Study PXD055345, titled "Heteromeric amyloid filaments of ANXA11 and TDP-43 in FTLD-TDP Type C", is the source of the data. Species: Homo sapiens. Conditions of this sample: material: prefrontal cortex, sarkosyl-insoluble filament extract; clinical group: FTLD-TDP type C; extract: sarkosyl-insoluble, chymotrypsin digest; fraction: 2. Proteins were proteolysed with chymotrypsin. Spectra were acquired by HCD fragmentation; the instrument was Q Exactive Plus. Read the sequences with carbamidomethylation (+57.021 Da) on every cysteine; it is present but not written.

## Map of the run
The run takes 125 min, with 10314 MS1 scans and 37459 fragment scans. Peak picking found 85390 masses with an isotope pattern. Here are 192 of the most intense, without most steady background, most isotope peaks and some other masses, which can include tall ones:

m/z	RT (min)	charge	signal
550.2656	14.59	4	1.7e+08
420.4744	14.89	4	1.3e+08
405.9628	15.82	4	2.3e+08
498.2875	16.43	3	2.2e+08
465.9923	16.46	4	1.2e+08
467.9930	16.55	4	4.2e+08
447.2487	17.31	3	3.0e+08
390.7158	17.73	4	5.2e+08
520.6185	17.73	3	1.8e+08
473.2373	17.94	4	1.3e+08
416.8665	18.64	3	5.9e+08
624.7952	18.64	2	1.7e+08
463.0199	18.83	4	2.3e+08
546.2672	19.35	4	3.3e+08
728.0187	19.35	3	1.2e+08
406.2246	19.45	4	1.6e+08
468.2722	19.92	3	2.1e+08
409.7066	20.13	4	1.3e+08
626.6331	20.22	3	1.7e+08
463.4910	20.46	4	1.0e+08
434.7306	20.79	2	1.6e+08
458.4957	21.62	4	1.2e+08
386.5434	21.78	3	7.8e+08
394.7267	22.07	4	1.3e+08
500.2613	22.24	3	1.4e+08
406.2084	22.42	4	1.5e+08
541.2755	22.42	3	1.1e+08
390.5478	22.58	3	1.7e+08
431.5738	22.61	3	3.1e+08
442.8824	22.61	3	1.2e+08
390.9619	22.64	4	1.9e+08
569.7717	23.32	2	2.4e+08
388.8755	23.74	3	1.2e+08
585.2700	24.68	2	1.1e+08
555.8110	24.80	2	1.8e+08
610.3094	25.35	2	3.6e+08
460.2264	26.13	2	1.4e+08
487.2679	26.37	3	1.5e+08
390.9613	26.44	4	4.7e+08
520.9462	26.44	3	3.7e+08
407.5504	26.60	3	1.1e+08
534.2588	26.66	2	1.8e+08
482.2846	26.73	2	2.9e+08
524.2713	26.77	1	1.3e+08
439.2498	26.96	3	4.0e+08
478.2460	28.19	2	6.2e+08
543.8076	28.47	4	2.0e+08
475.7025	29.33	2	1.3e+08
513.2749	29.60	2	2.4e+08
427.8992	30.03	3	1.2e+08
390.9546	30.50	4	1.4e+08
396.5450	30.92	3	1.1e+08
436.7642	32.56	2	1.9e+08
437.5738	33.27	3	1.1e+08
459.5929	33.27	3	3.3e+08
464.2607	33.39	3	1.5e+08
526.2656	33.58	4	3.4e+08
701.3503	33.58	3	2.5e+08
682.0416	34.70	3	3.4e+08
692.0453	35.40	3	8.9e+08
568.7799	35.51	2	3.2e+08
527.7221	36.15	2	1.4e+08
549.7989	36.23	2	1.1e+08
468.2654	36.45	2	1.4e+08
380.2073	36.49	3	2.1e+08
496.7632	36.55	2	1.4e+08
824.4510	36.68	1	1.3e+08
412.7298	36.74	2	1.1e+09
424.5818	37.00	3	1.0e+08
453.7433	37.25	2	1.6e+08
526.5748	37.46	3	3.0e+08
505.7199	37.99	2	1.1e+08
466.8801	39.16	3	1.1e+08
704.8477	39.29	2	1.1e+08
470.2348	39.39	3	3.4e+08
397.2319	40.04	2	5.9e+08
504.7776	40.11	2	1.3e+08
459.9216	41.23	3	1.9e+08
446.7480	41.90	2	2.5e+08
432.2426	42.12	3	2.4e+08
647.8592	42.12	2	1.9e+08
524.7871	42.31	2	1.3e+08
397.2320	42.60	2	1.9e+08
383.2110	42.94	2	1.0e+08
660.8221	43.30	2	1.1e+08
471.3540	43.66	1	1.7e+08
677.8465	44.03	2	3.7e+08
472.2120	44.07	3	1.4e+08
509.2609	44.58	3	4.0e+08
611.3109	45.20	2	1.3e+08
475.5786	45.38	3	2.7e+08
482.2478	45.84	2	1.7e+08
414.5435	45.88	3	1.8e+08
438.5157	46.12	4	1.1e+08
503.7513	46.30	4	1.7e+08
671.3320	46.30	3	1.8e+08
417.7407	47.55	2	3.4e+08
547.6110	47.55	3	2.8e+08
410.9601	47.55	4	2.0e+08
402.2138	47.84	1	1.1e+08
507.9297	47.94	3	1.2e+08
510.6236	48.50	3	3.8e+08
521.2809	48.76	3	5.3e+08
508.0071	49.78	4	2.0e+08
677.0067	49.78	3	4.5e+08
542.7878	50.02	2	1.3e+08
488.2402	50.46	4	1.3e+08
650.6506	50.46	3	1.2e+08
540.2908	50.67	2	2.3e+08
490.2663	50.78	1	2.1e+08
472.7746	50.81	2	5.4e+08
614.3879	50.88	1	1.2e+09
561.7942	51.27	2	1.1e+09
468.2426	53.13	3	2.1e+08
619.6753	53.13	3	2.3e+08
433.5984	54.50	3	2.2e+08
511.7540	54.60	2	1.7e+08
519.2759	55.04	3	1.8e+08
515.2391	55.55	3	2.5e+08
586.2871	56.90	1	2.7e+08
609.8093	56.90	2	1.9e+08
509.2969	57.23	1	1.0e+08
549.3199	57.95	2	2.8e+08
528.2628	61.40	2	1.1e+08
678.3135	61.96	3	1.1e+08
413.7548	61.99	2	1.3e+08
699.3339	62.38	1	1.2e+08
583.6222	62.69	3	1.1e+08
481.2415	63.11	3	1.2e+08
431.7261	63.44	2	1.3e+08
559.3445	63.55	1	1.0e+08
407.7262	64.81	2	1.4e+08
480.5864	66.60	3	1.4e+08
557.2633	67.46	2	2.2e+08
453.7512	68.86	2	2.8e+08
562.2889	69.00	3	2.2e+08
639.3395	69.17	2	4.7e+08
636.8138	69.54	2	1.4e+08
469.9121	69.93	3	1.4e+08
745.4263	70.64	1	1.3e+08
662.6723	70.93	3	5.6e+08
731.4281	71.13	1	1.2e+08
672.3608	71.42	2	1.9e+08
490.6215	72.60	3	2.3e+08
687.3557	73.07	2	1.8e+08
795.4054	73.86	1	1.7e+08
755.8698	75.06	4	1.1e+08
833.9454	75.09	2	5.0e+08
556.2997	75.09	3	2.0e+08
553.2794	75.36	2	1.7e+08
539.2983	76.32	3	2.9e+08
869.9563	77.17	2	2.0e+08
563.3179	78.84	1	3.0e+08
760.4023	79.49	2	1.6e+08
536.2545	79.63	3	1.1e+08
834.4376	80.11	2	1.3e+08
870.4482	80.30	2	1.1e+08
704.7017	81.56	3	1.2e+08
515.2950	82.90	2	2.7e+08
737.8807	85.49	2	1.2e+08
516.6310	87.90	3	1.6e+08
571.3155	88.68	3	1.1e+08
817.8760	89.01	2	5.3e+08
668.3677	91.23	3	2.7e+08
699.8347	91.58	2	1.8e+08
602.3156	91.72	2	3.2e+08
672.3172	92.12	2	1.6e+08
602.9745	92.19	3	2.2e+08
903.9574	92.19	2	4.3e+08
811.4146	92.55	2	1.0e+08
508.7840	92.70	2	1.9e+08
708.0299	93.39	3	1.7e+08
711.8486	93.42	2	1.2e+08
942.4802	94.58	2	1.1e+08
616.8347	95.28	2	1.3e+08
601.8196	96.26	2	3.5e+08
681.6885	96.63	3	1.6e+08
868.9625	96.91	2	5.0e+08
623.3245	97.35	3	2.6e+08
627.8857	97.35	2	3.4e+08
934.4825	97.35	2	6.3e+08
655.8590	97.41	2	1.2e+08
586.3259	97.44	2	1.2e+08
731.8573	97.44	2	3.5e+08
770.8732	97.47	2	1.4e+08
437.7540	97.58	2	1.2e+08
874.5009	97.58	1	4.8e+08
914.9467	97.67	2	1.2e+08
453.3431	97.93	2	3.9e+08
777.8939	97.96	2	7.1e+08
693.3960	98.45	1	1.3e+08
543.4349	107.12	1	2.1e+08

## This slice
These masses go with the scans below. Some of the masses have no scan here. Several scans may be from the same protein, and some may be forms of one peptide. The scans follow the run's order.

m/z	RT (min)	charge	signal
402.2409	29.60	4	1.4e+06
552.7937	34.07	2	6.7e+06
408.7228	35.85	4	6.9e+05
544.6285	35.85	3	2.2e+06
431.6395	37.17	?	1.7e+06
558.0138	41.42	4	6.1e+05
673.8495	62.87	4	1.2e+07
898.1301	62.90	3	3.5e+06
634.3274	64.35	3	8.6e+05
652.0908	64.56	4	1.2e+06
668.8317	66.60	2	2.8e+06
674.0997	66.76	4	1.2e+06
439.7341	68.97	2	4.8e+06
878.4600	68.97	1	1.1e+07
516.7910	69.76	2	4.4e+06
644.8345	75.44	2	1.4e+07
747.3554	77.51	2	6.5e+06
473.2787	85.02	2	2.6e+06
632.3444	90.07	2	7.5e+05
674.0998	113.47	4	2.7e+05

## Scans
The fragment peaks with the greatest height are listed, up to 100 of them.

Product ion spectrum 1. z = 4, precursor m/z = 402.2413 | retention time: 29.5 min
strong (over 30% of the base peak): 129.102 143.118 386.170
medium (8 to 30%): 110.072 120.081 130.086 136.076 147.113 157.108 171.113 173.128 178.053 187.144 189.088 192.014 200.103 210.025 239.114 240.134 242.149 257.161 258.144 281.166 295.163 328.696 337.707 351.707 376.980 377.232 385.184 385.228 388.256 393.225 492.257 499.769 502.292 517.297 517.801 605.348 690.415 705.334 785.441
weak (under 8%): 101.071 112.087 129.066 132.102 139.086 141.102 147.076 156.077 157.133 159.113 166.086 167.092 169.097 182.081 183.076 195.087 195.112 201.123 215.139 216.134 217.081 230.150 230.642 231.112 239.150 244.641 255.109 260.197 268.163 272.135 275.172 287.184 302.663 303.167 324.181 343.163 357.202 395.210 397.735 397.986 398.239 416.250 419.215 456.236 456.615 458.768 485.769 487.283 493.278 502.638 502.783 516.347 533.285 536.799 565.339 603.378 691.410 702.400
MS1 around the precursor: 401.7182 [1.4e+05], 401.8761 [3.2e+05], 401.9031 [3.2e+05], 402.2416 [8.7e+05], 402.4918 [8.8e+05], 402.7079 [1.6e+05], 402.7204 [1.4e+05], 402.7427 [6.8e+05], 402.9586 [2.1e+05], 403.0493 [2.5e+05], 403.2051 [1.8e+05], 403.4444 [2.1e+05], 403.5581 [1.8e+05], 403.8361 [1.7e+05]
Sequences that fit: {"THRPPITISSKIQK": "99%"}
Protein: Neurofilament medium polypeptide (NEFM, P07197)
Fragment annotation: 129.102 [y1-H2O]; 376.980 [y13++++]; 351.707 [b6++]; 690.415 [y6]; 110.072 [Imm-H]; 393.225 [b7-H2O++]; 258.144 [y2-NH3]; 388.256 [y3]; 502.292 [b9++]; 785.441 [b7-H2O]; 257.161 [y2-H2O]; 130.086 [y1-NH3]; 377.232 [y13++++ 13C]; 147.113 [y1]; 239.114 [b2]; 295.163 [b5++]; 493.278 [b9-H2O++]; 395.210 [b3]; 275.172 [y2]; 603.378 [y5]; 702.400 [b6]; 456.615 [y12+++]; 398.239 [p-NH3++++ 13C]; 397.735 [p-H2O++++]; 303.167 [internal-SSK]; 397.986 [p-NH3++++]; 516.347 [y4]; 458.768 [b8++]; 416.250 [internal-ISSK]; 536.799 [b10-H2O++]; 101.071 [Imm-Q]; 487.283 [b13+++]; 112.087 [Imm-R-NH3]

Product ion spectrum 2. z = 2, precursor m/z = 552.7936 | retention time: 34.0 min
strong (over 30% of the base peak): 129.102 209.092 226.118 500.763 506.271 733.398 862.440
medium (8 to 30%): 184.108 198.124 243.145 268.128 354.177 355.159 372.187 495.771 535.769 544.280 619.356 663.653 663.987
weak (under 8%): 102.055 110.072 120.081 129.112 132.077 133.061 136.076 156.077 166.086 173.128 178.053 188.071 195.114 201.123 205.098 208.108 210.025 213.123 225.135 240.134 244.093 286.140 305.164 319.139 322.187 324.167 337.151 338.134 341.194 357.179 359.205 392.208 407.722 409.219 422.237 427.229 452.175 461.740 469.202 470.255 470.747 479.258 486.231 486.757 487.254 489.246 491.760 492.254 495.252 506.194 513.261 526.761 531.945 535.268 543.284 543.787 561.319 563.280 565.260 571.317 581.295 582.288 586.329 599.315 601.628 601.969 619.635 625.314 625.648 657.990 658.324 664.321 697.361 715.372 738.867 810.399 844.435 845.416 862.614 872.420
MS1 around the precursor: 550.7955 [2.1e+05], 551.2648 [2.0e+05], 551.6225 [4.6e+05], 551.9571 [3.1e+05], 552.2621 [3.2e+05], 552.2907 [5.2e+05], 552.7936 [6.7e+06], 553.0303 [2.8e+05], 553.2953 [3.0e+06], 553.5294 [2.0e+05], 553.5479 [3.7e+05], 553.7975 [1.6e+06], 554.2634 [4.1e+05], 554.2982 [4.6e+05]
Sequences that fit: {"NKENLPSRF": "99%"}
Protein: Phosphatidylinositol 5-phosphate 4-kinase type-2 beta (PIP4K2B, P78356)
Fragment annotation: 862.440 [y7]; 733.398 [y6]; 506.271 [y4]; 226.118 [b2-NH3]; 544.280 [p-NH3++]; 495.771 [y8++]; 243.145 [b2]; 372.187 [b3]; 619.356 [y5]; 355.159 [b3-NH3]; 354.177 [b3-H2O]; 489.246 [y4-NH3]; 844.435 [y7-H2O]; 599.315 [b5]; 543.787 [p-H2O++]; 582.288 [b5-NH3]; 225.135 [b2-H2O]; 470.255 [b8++]; 469.202 [b4-NH3]; 487.254 [y8-NH3++]; 845.416 [y7-NH3]; 486.231 [b4]; 409.219 [y3]; 571.317 [a5]; 341.194 [internal-PSR]; 102.055 [Imm-E]; 166.086 [y1]; 244.093 [internal-EN]; 120.081 [Imm-F]; 357.179 [internal-ENL]; 461.740 [b8-NH3++]; 129.112 [Imm-R]; 322.187 [y2]; 305.164 [y2-NH3]

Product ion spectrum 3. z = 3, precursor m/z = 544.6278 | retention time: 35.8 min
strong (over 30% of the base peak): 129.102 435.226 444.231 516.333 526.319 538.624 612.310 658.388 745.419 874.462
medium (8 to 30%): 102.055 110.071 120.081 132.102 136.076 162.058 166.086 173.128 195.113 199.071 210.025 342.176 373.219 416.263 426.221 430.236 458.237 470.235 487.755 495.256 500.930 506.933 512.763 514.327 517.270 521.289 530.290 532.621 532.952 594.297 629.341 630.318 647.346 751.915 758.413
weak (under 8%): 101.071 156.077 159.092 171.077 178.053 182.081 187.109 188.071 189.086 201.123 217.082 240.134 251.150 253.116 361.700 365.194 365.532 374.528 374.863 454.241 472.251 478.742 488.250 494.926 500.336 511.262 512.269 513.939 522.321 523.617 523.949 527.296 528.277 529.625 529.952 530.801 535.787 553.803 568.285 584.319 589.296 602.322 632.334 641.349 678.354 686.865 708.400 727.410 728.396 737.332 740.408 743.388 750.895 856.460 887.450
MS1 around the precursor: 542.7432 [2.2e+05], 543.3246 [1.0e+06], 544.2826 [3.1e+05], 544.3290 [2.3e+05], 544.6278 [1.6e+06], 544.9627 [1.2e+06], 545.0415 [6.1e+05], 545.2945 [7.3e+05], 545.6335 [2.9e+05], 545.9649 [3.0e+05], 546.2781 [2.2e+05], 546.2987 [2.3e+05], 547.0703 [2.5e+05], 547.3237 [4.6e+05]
Sequences that fit: {"ESVRGTKESLERQL": "99%"}
Protein: Neurofilament medium polypeptide (NEFM, P07197)
Fragment annotation: 538.624 [p-H2O+++]; 745.419 [y6]; 435.226 [b8-H2O++]; 658.388 [y5]; 874.462 [y7]; 444.231 [b8++]; 612.310 [b6-H2O]; 758.413 [b7]; 102.055 [a1]; 630.318 [b6]; 416.263 [y3]; 173.128 [internal-SL-CO]; 487.755 [b9++]; 132.102 [y1]; 751.915 [y13++]; 199.071 [b2-H2O]; 189.086 [a2]; 217.082 [b2]; 708.400 [y12++]; 740.408 [b7-H2O]; 750.895 [b13++]; 686.865 [b12++]; 454.241 [b4-H2O]; 527.296 [y4-H2O]; 201.123 [internal-SL]; 528.277 [y4-NH3]; 602.322 [a6]; 478.742 [b9-H2O++]; 856.460 [y7-H2O]; 727.410 [y6-H2O]; 101.071 [Imm-Q]; 187.109 [internal-SV]; 678.354 [b12-NH3++]; 887.450 [b8]; 728.396 [y6-NH3]; 472.251 [b4]; 511.262 [b5-H2O]

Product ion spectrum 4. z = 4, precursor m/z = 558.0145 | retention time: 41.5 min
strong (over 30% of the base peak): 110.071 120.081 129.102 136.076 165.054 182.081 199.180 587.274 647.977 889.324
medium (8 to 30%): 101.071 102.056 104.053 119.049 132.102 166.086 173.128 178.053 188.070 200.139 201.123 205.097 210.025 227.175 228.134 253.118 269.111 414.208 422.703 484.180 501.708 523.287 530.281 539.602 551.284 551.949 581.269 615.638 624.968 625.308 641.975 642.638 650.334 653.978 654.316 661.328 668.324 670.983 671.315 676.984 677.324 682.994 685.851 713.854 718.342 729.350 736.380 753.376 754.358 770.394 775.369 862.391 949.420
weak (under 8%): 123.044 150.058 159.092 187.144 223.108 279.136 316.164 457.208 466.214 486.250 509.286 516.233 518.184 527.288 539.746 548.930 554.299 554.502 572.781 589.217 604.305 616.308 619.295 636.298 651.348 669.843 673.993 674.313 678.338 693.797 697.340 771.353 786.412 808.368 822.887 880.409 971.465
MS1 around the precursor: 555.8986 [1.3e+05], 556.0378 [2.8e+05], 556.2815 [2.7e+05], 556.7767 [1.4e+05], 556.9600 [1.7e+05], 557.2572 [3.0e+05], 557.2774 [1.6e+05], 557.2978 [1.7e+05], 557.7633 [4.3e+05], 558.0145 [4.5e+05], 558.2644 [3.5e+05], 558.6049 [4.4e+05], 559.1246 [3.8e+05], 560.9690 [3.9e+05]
Sequences that fit: {"ERQLSDIEERHNHDLSSY picked at isotope +1": "99%"}
Protein: Neurofilament medium polypeptide (NEFM, P07197)
Fragment annotation: 587.274 [b14+++]; 136.076 [Imm-Y]; 182.081 [y1]; 110.071 [Imm-H]; 729.350 [b6]; 625.308 [b15+++ 13C]; 654.316 [b16+++ 13C]; 269.111 [y2]; 624.968 [b15+++]; 754.358 [b12++]; 653.978 [b16+++]; 682.994 [b17+++]; 414.208 [b3]; 101.071 [Imm-Q]; 102.056 [a1]; 527.288 [b4]; 971.465 [b8]; 880.409 [b14++]; 697.340 [b11++]; 822.887 [b13++]; 486.250 [b8++]; 693.797 [y11++]; 509.286 [b4-H2O]; 548.930 [b13+++]

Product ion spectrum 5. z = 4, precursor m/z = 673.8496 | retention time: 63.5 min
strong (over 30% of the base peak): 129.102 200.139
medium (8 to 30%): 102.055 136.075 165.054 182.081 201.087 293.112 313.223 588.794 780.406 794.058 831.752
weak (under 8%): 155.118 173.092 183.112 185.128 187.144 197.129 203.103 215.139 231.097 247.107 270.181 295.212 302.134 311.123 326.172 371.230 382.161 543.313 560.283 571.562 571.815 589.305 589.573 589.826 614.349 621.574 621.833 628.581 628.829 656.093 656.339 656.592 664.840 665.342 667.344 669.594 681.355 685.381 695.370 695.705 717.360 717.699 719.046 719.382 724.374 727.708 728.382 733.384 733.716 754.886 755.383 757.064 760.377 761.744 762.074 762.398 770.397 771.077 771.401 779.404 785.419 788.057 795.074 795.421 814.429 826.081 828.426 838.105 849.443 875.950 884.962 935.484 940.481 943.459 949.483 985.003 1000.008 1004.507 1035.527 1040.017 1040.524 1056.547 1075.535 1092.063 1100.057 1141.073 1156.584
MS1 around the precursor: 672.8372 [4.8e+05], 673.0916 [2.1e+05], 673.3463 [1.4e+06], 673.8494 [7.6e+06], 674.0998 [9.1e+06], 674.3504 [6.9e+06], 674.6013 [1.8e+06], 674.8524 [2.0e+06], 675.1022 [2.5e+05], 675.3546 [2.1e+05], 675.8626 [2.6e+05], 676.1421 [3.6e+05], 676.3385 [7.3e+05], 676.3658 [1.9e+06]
Sequences that fit: {"AKLTEAAEQNKEAIRSAKEEIAEY": "99%"}
Protein: Neurofilament medium polypeptide (NEFM, P07197)
Fragment annotation: 200.139 [b2]; 182.081 [y1]; 293.112 [y2-H2O]; 831.752 [y22+++]; 136.075 [Imm-Y]; 313.223 [b3]; 794.058 [y21+++]; 102.055 [Imm-E]; 295.212 [b3-H2O]; 733.716 [b20+++ 13C]; 1040.524 [y18++ 13C]; 717.699 [y19+++ 13C]; 814.429 [b8]; 183.112 [b2-NH3]; 771.077 [b21+++]; 733.384 [b20+++]; 311.123 [y2]; 656.339 [y23++++ 13C]; 685.381 [b7]; 760.377 [y20+++]; 1004.507 [y17++]; 669.594 [p-NH3++++]; 1075.535 [y19++]; 302.134 [internal-TEA]; 656.592 [y23++++ 13C2]; 875.950 [y15++]; 1040.017 [y18++]; 543.313 [b5]; 614.349 [b6]; 755.383 [y13++ 13C]; 681.355 [y12-H2O++]; 717.360 [y19+++]; 754.886 [y13++]; 656.093 [y23++++]; 382.161 [y3]

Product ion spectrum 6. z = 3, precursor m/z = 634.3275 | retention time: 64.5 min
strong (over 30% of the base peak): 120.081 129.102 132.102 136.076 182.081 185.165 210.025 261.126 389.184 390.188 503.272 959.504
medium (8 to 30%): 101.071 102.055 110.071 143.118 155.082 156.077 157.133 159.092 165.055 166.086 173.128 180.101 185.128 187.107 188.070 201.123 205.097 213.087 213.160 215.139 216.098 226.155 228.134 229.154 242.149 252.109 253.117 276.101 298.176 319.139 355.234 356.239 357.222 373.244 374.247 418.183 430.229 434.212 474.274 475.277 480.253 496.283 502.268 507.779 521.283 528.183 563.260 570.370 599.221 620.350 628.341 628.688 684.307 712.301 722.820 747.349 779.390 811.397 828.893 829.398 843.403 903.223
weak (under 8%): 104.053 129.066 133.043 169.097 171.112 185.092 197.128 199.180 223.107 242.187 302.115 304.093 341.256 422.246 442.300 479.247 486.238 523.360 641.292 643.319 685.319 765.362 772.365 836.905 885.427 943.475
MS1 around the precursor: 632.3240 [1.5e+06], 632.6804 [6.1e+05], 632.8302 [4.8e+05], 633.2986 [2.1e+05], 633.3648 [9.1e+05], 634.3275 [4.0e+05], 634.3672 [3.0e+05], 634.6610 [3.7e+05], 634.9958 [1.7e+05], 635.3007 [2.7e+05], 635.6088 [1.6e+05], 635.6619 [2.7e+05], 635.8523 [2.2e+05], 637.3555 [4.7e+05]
Sequences that fit: {"VIKTVSSEDVAEM[Oxidation]HNIL": "99%"}
Protein: Phosphatidylinositol 5-phosphate 4-kinase type-2 beta (PIP4K2B, P78356)
Fragment annotation: 132.102 [y1]; 959.504 [b9]; 185.165 [a2]; 110.071 [Imm-H]; 843.403 [y7]; 213.160 [b2]; 102.055 [Imm-E]; 829.398 [b15++ 13C]; 521.283 [b10-NH3++]; 480.253 [b9++]; 828.893 [b15++]; 496.283 [y4]; 442.300 [b4]; 104.053 [Imm-M]; 523.360 [b5-H2O]; 341.256 [b3]; 772.365 [y6]; 643.319 [y5]; 885.427 [b16++]

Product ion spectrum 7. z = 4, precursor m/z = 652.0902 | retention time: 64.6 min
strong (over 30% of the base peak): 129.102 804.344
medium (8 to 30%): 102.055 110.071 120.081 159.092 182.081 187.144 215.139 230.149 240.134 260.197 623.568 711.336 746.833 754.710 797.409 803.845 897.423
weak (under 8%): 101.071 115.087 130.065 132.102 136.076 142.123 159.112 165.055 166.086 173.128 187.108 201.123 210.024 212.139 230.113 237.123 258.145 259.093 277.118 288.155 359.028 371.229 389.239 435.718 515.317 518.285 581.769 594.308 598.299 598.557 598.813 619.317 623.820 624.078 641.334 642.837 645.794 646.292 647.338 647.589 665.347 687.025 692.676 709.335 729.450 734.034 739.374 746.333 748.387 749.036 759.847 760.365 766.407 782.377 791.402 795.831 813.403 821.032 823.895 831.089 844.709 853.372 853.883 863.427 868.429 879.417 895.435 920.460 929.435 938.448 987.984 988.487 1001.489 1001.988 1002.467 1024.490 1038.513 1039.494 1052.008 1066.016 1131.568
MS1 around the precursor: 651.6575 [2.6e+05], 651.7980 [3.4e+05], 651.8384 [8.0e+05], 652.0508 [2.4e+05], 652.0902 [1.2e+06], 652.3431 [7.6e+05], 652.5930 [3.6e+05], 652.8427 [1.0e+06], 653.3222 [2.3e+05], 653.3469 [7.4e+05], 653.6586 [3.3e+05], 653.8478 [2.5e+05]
Sequences that fit: {"ITKSVTVTQKVEEHEETFEEKL picked at isotope +1": "99%"}
Protein: Neurofilament medium polypeptide (NEFM, P07197)
Fragment annotation: 187.144 [a2]; 215.139 [b2]; 797.409 [y20+++]; 120.081 [Imm-F]; 260.197 [y2]; 102.055 [Imm-E]; 623.568 [y21++++]; 110.071 [Imm-H]; 754.710 [y19+++]; 938.448 [y15++]; 647.338 [b17+++]; 623.820 [y21++++ 13C]; 831.089 [y21+++]; 389.239 [y3]; 1131.568 [y19++]; 132.102 [y1]; 739.374 [b19+++]; 101.071 [Imm-Q]; 1038.513 [y17++]; 371.229 [y3-H2O]; 759.847 [y12++]; 823.895 [y13++]; 646.292 [y10++ 13C]; 895.435 [y7]; 766.407 [y6]; 988.487 [y16++ 13C]; 518.285 [y4]; 1024.490 [y8]; 665.347 [y5]; 748.387 [y6-H2O]; 647.589 [p-NH3++++]; 879.417 [y14-NH3++]; 782.377 [b20+++]; 987.984 [y16++]; 692.676 [y17+++]; 729.450 [b7]; 288.155 [internal-SVT]; 645.794 [y10++]; 929.435 [y15-H2O++]

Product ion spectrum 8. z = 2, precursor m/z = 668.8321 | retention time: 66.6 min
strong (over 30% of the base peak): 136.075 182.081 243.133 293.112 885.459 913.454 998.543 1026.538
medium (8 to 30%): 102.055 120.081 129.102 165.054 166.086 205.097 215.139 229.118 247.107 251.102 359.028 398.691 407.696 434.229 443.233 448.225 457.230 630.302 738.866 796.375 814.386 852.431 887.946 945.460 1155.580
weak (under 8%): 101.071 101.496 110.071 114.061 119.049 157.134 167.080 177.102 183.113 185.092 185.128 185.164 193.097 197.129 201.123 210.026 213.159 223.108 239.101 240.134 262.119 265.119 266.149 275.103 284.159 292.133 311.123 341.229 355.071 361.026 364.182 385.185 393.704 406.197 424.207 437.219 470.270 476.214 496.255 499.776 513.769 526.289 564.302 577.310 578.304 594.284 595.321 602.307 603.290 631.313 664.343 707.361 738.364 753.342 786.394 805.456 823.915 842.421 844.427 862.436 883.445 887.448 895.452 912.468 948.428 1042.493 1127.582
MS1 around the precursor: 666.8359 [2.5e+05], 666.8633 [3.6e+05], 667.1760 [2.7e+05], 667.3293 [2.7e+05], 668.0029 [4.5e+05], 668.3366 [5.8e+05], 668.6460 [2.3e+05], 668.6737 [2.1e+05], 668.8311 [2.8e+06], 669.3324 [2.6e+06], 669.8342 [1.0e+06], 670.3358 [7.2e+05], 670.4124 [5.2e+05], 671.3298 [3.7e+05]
Sequences that fit: {"ALRECPSVLEY": "99%"}
Protein: Phosphoserine aminotransferase (PSAT1, Q9Y617)
Fragment annotation: 913.454 [b8]; 293.112 [y2-H2O]; 1026.538 [b9]; 182.081 [y1]; 243.133 [internal-LE]; 885.459 [a8]; 136.075 [Imm-Y]; 998.543 [a9]; 398.691 [b7-H2O++]; 1155.580 [b10]; 814.386 [b7]; 448.225 [b8-H2O++]; 215.139 [internal-LE-CO]; 796.375 [b7-H2O]; 630.302 [b5]; 457.230 [b8++]; 407.696 [b7++]; 102.055 [Imm-E]; 311.123 [y2]; 1127.582 [a10]; 185.164 [internal-VL-CO]; 602.307 [a5]; 213.159 [internal-VL]; 185.092 [internal-PS]; 786.394 [a7]; 424.207 [y3]; 284.159 [internal-PSV]; 157.134 [a2]; 513.769 [b9++]; 266.149 [internal-PSV-H2O]; 364.182 [b6++]; 167.080 [internal-PS-H2O]; 185.128 [b2]; 341.229 [b3]; 707.361 [y6]; 470.270 [b4]; 526.289 [internal-PSVLE]; 406.197 [y3-H2O]

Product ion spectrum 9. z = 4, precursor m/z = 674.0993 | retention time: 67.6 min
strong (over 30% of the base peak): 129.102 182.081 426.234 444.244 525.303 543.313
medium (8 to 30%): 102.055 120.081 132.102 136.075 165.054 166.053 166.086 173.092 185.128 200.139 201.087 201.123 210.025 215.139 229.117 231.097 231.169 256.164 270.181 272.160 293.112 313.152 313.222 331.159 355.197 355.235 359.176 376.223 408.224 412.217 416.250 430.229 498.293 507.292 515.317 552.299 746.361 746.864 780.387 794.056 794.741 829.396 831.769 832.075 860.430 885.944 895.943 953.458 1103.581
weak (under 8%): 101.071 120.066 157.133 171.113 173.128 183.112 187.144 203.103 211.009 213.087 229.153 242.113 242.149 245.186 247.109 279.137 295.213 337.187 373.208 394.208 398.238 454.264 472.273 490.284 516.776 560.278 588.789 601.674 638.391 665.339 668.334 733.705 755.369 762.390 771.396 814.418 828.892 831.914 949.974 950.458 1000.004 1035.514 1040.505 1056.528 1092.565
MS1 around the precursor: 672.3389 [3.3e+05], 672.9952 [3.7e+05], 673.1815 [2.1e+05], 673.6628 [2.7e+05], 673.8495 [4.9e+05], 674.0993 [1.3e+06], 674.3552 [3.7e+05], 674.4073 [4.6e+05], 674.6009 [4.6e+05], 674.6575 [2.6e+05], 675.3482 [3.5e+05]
Sequences that fit: {"AKLTEAAEQNKEAIRSAKEEIAEY picked at isotope +1": "35%"}
Protein: Neurofilament medium polypeptide (NEFM, P07197), if the peptide is right
Fragment annotation: 543.313 [b5]; 525.303 [b5-H2O]; 182.081 [y1]; 200.139 [b2]; 293.112 [y2-H2O]; 136.075 [Imm-Y]; 746.864 [y13-NH3++ 13C]; 515.317 [a5]; 272.160 [b5++]; 794.056 [y21+++]; 102.055 [Imm-E]; 313.222 [b3]; 746.361 [y13-NH3++]; 295.213 [b3-H2O]; 183.112 [b2-NH3]; 472.273 [internal-KLTE]; 1056.528 [b10]; 101.071 [Imm-Q]

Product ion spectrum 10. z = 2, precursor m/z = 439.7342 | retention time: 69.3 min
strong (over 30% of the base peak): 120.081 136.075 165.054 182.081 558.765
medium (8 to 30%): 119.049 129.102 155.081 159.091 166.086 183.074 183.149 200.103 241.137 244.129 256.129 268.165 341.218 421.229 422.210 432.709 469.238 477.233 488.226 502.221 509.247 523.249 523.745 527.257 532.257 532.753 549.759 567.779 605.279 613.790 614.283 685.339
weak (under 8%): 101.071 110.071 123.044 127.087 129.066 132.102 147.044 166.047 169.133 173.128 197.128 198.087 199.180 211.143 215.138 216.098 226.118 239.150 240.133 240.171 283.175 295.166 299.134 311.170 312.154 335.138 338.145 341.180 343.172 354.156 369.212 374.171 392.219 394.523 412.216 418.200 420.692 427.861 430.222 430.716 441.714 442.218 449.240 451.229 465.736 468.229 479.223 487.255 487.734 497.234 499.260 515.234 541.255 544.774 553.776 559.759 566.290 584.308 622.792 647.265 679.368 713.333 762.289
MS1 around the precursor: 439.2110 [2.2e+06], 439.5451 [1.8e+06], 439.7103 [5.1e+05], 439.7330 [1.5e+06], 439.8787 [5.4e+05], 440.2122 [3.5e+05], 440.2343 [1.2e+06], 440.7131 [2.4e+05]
Sequences that fit: {"AGSITGPLY": "98%"}
Protein: Neurofilament medium polypeptide (NEFM, P07197)
Fragment annotation: 136.075 [Imm-Y]; 182.081 [y1]; 469.238 [b6-H2O]; 268.165 [internal-GPL]; 256.129 [internal-TGP]; 449.240 [y4]; 216.098 [b3]; 487.255 [b6]; 392.219 [y3]; 369.212 [internal-ITGP]; 566.290 [b7-H2O]; 101.071 [a2]; 129.066 [b2]; 311.170 [b4-H2O]; 198.087 [b3-H2O]; 295.166 [y2]; 412.216 [b5-H2O]; 584.308 [b7]; 679.368 [b8-H2O]

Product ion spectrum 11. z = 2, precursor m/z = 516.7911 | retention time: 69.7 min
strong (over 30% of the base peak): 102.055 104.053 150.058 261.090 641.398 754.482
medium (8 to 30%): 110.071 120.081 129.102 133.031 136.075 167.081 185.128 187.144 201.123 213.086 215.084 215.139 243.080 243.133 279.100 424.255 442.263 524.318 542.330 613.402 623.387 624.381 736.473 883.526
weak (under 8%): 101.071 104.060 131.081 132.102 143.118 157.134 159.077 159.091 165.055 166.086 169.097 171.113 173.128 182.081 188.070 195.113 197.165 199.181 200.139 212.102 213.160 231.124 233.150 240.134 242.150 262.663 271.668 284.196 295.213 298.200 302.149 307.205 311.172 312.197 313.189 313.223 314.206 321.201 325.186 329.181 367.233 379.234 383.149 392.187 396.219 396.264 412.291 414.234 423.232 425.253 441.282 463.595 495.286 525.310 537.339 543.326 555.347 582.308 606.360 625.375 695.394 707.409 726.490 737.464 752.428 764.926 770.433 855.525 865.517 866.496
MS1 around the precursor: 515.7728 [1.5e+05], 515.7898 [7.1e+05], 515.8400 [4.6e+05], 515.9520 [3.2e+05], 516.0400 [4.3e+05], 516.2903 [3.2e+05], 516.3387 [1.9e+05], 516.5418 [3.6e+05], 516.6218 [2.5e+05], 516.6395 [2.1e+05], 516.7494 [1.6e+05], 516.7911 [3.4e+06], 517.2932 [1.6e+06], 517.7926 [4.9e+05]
Sequences that fit: {"KALQTVIEM": "90%"}
Fragment annotation: 261.090 [y2-H2O]; 150.058 [y1]; 641.398 [b6]; 754.482 [b7]; 104.053 [Imm-M]; 102.055 [Imm-E]; 243.133 [internal-IE]; 623.387 [b6-H2O]; 215.139 [internal-IE-CO]; 201.123 [internal-TV]; 185.128 [internal-AL]; 883.526 [b8]; 279.100 [y2]; 542.330 [b5]; 524.318 [b5-H2O]; 424.255 [b4-NH3]; 613.402 [a6]; 442.263 [b8++]; 736.473 [b7-H2O]; 313.223 [b3]; 726.490 [a7]; 311.172 [internal-QTV-H2O]; 441.282 [b4]; 312.197 [b6-H2O++]; 173.128 [internal-TV-CO]; 865.517 [b8-H2O]; 157.134 [internal-AL-CO]; 101.071 [Imm-Q]; 242.150 [internal-LQ]; 321.201 [b6++]; 414.234 [internal-ALQT]; 866.496 [b8-NH3]; 262.663 [b5-H2O++]; 295.213 [b3-H2O]; 329.181 [internal-QTV]; 213.160 [internal-VI]; 200.139 [b2]; 271.668 [b5++]; 313.189 [internal-ALQ]; 314.206 [internal-TVI]; 855.525 [a8]; 392.187 [y3]

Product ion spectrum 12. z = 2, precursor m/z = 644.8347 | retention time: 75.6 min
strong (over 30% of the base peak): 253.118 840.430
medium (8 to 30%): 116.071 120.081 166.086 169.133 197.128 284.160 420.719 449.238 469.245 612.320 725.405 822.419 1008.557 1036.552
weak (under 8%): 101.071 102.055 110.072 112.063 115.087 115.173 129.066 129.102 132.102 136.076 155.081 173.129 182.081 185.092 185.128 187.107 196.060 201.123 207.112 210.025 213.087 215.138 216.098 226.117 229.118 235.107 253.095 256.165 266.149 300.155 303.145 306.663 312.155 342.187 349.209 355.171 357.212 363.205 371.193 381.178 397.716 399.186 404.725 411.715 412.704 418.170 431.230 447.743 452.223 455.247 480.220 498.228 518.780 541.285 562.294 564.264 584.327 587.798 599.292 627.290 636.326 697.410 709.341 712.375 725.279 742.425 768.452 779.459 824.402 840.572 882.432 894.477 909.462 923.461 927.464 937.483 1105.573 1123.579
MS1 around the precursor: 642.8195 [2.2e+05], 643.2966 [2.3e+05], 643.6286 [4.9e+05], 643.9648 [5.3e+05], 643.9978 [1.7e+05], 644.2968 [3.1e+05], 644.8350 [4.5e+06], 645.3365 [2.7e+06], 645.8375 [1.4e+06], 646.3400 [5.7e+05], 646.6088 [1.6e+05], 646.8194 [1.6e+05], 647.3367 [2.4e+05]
Sequences that fit: {"GAGRAGAALDPVSF": "99%"}
Protein: Synaptogyrin-3 (SYNGR3, O43761)
Fragment annotation: 840.430 [b10]; 253.118 [y2]; 1036.552 [b12]; 169.133 [internal-PV-CO]; 166.086 [y1]; 197.128 [internal-PV]; 725.405 [b9]; 1008.557 [a12]; 284.160 [internal-PVS]; 449.238 [y4]; 469.245 [b11++]; 120.081 [Imm-F]; 420.719 [b10++]; 612.320 [b8]; 822.419 [b10-H2O]; 697.410 [a9]; 235.107 [y2-H2O]; 411.715 [b10-H2O++]; 312.155 [internal-DPV]; 518.780 [b12++]; 266.149 [internal-PVS-H2O]; 937.483 [b11]; 187.107 [internal-VS]; 399.186 [internal-DPVS]; 541.285 [b7]; 185.092 [internal-DP-CO]; 431.230 [y4-H2O]; 213.087 [internal-DP]; 1105.573 [b13-H2O]; 562.294 [b13++]; 564.264 [y5]; 229.118 [internal-LD]; 342.187 [b4]; 185.128 [internal-AL]; 101.071 [a2]; 300.155 [internal-ALD]; 1123.579 [b13]; 201.123 [internal-LD-CO]; 129.066 [b2]; 363.205 [b9++]; 636.326 [p-NH3++]; 371.193 [internal-AALD]; 306.663 [b8++]; 256.165 [internal-AAL]; 584.327 [a8]

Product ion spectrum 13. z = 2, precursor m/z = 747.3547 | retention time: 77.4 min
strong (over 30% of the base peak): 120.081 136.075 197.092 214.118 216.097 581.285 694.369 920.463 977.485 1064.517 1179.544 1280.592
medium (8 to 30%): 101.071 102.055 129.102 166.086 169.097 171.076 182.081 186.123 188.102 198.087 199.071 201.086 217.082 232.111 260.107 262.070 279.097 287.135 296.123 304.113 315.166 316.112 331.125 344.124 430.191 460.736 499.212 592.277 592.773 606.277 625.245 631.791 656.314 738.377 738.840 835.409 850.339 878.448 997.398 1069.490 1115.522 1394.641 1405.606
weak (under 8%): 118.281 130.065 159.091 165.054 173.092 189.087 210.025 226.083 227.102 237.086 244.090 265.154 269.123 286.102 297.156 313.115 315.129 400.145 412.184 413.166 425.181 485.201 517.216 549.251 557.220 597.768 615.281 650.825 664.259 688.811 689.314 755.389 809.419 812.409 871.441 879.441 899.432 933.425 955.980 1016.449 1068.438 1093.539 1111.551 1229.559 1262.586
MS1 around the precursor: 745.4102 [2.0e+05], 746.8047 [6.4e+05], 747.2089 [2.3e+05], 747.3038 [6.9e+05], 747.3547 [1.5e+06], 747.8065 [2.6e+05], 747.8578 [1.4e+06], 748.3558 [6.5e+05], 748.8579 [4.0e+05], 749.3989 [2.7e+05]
Sequences that fit: {"VNTDSGPELRCVF": "99%"}
Protein: Synaptogyrin-3 (SYNGR3, O43761)
Fragment annotation: 1064.517 [y9]; 214.118 [b2]; 977.485 [y8]; 920.463 [y7]; 1280.592 [y11]; 216.097 [internal-NT]; 1179.544 [y10]; 120.081 [Imm-F]; 694.369 [y5]; 581.285 [y4]; 197.092 [b2-NH3]; 217.082 [internal-TD]; 166.086 [y1]; 315.166 [b3]; 186.123 [a2]; 606.277 [b11-H2O++]; 232.111 [internal-CV-CO]; 188.102 [internal-NT-CO]; 102.055 [Imm-E]; 460.736 [y7++]; 631.791 [y11-H2O++]; 738.840 [p-NH3++]; 1394.641 [y12]; 304.113 [internal-TDS]; 331.125 [internal-NTD]; 430.191 [b4]; 656.314 [internal-PELRC]; 499.212 [b5-H2O]; 260.107 [internal-CV]; 199.071 [internal-TD-H2O]; 198.087 [internal-NT-H2O]; 689.314 [y12-NH3++]; 189.087 [internal-TD-CO]; 688.811 [y12-H2O++]; 313.115 [internal-NTD-H2O]; 297.156 [b3-H2O]; 413.166 [b4-NH3]; 265.154 [y2]; 412.184 [b4-H2O]; 286.102 [internal-TDS-H2O]; 557.220 [b6-NH3]; 425.181 [y3]; 615.281 [b11++]; 227.102 [internal-PE]; 1229.559 [b11]; 755.389 [internal-PELRCV]; 1262.586 [y11-H2O]

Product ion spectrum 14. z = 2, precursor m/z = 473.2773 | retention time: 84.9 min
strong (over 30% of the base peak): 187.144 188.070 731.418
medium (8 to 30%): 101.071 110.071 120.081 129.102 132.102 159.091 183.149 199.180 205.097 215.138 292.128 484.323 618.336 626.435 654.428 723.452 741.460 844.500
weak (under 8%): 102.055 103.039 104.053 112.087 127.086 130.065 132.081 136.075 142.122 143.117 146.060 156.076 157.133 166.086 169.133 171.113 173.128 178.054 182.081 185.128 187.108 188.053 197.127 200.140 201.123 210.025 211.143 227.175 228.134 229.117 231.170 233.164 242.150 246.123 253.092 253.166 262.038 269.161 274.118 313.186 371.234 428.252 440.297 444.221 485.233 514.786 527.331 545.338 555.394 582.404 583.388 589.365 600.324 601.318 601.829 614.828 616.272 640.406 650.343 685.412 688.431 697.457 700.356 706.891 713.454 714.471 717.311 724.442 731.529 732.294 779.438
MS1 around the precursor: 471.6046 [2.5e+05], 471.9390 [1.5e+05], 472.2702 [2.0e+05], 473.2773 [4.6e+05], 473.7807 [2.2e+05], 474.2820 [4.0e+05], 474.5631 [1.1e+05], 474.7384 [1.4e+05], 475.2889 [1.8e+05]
Sequences that fit: {"TLLRVASW": "99%"}
Protein: Synaptogyrin-3 (SYNGR3, O43761)
Fragment annotation: 187.144 [a2]; 731.418 [y6]; 205.097 [y1]; 741.460 [b7]; 292.128 [y2]; 159.091 [Imm-W]; 215.138 [b2]; 654.428 [b6]; 199.180 [internal-LL-CO]; 618.336 [y5]; 626.435 [a6]; 484.323 [b4]; 723.452 [b7-H2O]; 844.500 [y7]; 143.117 [internal-VA-CO]; 583.388 [b5]; 555.394 [a5]; 274.118 [y2-H2O]; 227.175 [internal-LL]; 171.113 [internal-VA]; 440.297 [internal-LRVA]; 600.324 [y5-H2O]; 197.127 [b2-H2O]; 444.221 [y4-H2O]; 371.234 [b7++]; 112.087 [Imm-R-NH3]

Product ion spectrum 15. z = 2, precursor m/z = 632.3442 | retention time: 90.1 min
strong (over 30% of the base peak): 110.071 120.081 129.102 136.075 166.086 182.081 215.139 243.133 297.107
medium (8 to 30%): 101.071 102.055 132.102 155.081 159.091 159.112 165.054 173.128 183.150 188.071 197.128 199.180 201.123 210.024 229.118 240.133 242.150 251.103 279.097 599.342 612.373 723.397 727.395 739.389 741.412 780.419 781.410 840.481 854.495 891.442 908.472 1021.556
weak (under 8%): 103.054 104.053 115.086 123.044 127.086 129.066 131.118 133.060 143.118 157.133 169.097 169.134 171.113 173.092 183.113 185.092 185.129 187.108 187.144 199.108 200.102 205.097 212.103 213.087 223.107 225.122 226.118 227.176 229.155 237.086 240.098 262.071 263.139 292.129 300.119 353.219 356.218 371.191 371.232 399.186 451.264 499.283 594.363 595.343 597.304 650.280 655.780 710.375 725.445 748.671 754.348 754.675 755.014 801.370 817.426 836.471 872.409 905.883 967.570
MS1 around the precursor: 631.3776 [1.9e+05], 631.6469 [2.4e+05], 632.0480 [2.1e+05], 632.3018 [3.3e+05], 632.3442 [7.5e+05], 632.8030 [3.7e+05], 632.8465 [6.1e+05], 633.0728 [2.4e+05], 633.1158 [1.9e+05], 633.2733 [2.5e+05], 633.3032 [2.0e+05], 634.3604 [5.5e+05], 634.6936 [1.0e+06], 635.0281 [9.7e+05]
Sequences that fit: {"LEIQKELLDY": "99%"}
Protein: Phosphoserine aminotransferase (PSAT1, Q9Y617)
Fragment annotation: 243.133 [b2]; 215.139 [a2]; 182.081 [y1]; 136.075 [Imm-Y]; 297.107 [y2]; 854.495 [b7]; 102.055 [Imm-E]; 741.412 [b6]; 1021.556 [y8]; 780.419 [y6]; 612.373 [b5]; 101.071 [Imm-Q]; 908.472 [y7]; 723.397 [b6-H2O]; 891.442 [y7-NH3]; 279.097 [y2-H2O]; 371.191 [internal-EIQ]; 595.343 [b5-NH3]; 356.218 [b3]; 499.283 [internal-EIQK]; 594.363 [b5-H2O]; 967.570 [b8]; 225.122 [b2-H2O]

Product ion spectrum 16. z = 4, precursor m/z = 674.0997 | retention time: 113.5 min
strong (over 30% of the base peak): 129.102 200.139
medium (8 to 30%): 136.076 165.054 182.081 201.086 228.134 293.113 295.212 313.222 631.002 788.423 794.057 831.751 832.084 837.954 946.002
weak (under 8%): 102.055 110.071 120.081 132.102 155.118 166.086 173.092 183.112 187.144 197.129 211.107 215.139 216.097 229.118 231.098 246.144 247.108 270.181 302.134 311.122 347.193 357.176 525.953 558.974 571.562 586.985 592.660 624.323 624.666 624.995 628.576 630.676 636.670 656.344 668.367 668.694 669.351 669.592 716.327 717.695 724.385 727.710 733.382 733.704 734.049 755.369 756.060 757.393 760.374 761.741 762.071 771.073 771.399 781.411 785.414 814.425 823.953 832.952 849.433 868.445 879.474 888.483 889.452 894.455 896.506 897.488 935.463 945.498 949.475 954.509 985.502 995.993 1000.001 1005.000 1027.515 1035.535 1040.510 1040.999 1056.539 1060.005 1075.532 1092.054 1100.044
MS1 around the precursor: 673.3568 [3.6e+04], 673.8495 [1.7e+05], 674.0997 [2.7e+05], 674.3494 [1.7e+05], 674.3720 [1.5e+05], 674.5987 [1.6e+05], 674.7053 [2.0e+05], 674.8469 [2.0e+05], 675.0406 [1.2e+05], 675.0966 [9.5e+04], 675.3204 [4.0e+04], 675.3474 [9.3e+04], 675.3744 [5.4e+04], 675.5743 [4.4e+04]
Sequences that fit: {"AKLTEAAEQNKEAIRSAKEEIAEY picked at isotope +1": "70%", "AKLTEAAEQN[Deamidated]KEAIRSAKEEIAEY": "15%"}
Protein: Neurofilament medium polypeptide (NEFM, P07197)
Fragment annotation for the leading candidate: 200.139 [b2]; 182.081 [y1]; 832.084 [y22+++ 13C]; 293.113 [y2-H2O]; 831.751 [y22+++]; 136.076 [Imm-Y]; 794.057 [y21+++]; 313.222 [b3]; 295.212 [b3-H2O]; 183.112 [b2-NH3]; 102.055 [Imm-E]; 1056.539 [b10]; 760.374 [y20+++]; 814.425 [b8]; 669.351 [p-H2O++++]; 733.382 [b20+++]; 311.122 [y2]; 669.592 [p-NH3++++]; 771.073 [b21+++]; 995.993 [y17-NH3++]; 1075.532 [y19++]; 302.134 [internal-TEA]

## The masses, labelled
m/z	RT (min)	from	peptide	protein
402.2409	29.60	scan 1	THRPPITISSKIQK	NEFM
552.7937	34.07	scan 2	NKENLPSRF	PIP4K2B
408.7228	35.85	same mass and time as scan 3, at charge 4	ESVRGTKESLERQL	NEFM
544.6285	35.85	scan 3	ESVRGTKESLERQL	NEFM
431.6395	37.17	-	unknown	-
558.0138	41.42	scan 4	ERQLSDIEERHNHDLSSY picked at isotope +1	NEFM
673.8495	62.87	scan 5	AKLTEAAEQNKEAIRSAKEEIAEY	NEFM
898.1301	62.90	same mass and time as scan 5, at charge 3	AKLTEAAEQNKEAIRSAKEEIAEY	NEFM
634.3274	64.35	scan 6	VIKTVSSEDVAEM[Oxidation]HNIL	PIP4K2B
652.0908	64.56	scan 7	ITKSVTVTQKVEEHEETFEEKL picked at isotope +1	NEFM
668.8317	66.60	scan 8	ALRECPSVLEY	PSAT1
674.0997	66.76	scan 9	AKLTEAAEQNKEAIRSAKEEIAEY picked at isotope +1 (only a guess)	NEFM, if the peptide is right
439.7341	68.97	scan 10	AGSITGPLY	NEFM
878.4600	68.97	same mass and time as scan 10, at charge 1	AGSITGPLY	NEFM
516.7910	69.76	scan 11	KALQTVIEM	-
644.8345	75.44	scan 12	GAGRAGAALDPVSF	SYNGR3
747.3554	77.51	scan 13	VNTDSGPELRCVF	SYNGR3
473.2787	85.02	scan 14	TLLRVASW	SYNGR3
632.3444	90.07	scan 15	LEIQKELLDY	PSAT1
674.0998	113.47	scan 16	AKLTEAAEQNKEAIRSAKEEIAEY picked at isotope +1 (modification uncertain)	NEFM

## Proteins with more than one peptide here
- Scans 1, 3, 4, 5, 7, 10 and 16: 6 peptides of Neurofilament medium polypeptide (NEFM, P07197). These scans cover residues 297-320, 332-359, 416-438 and 873-894 of its 916 residues. Scan 9 may belong here too.
- Scans 2 and 6: 2 peptides of Phosphatidylinositol 5-phosphate 4-kinase type-2 beta (PIP4K2B, P78356). These scans cover residues 85-93 and 148-164 of its 416 residues.
- Scans 8 and 15: 2 peptides of Phosphoserine aminotransferase (PSAT1, Q9Y617). These scans cover residues 23-32 and 220-230 of its 370 residues.
- Scans 12, 13 and 14: 3 peptides of Synaptogyrin-3 (SYNGR3, O43761). These scans cover residues 7-20, 26-33 and 49-61 of its 229 residues.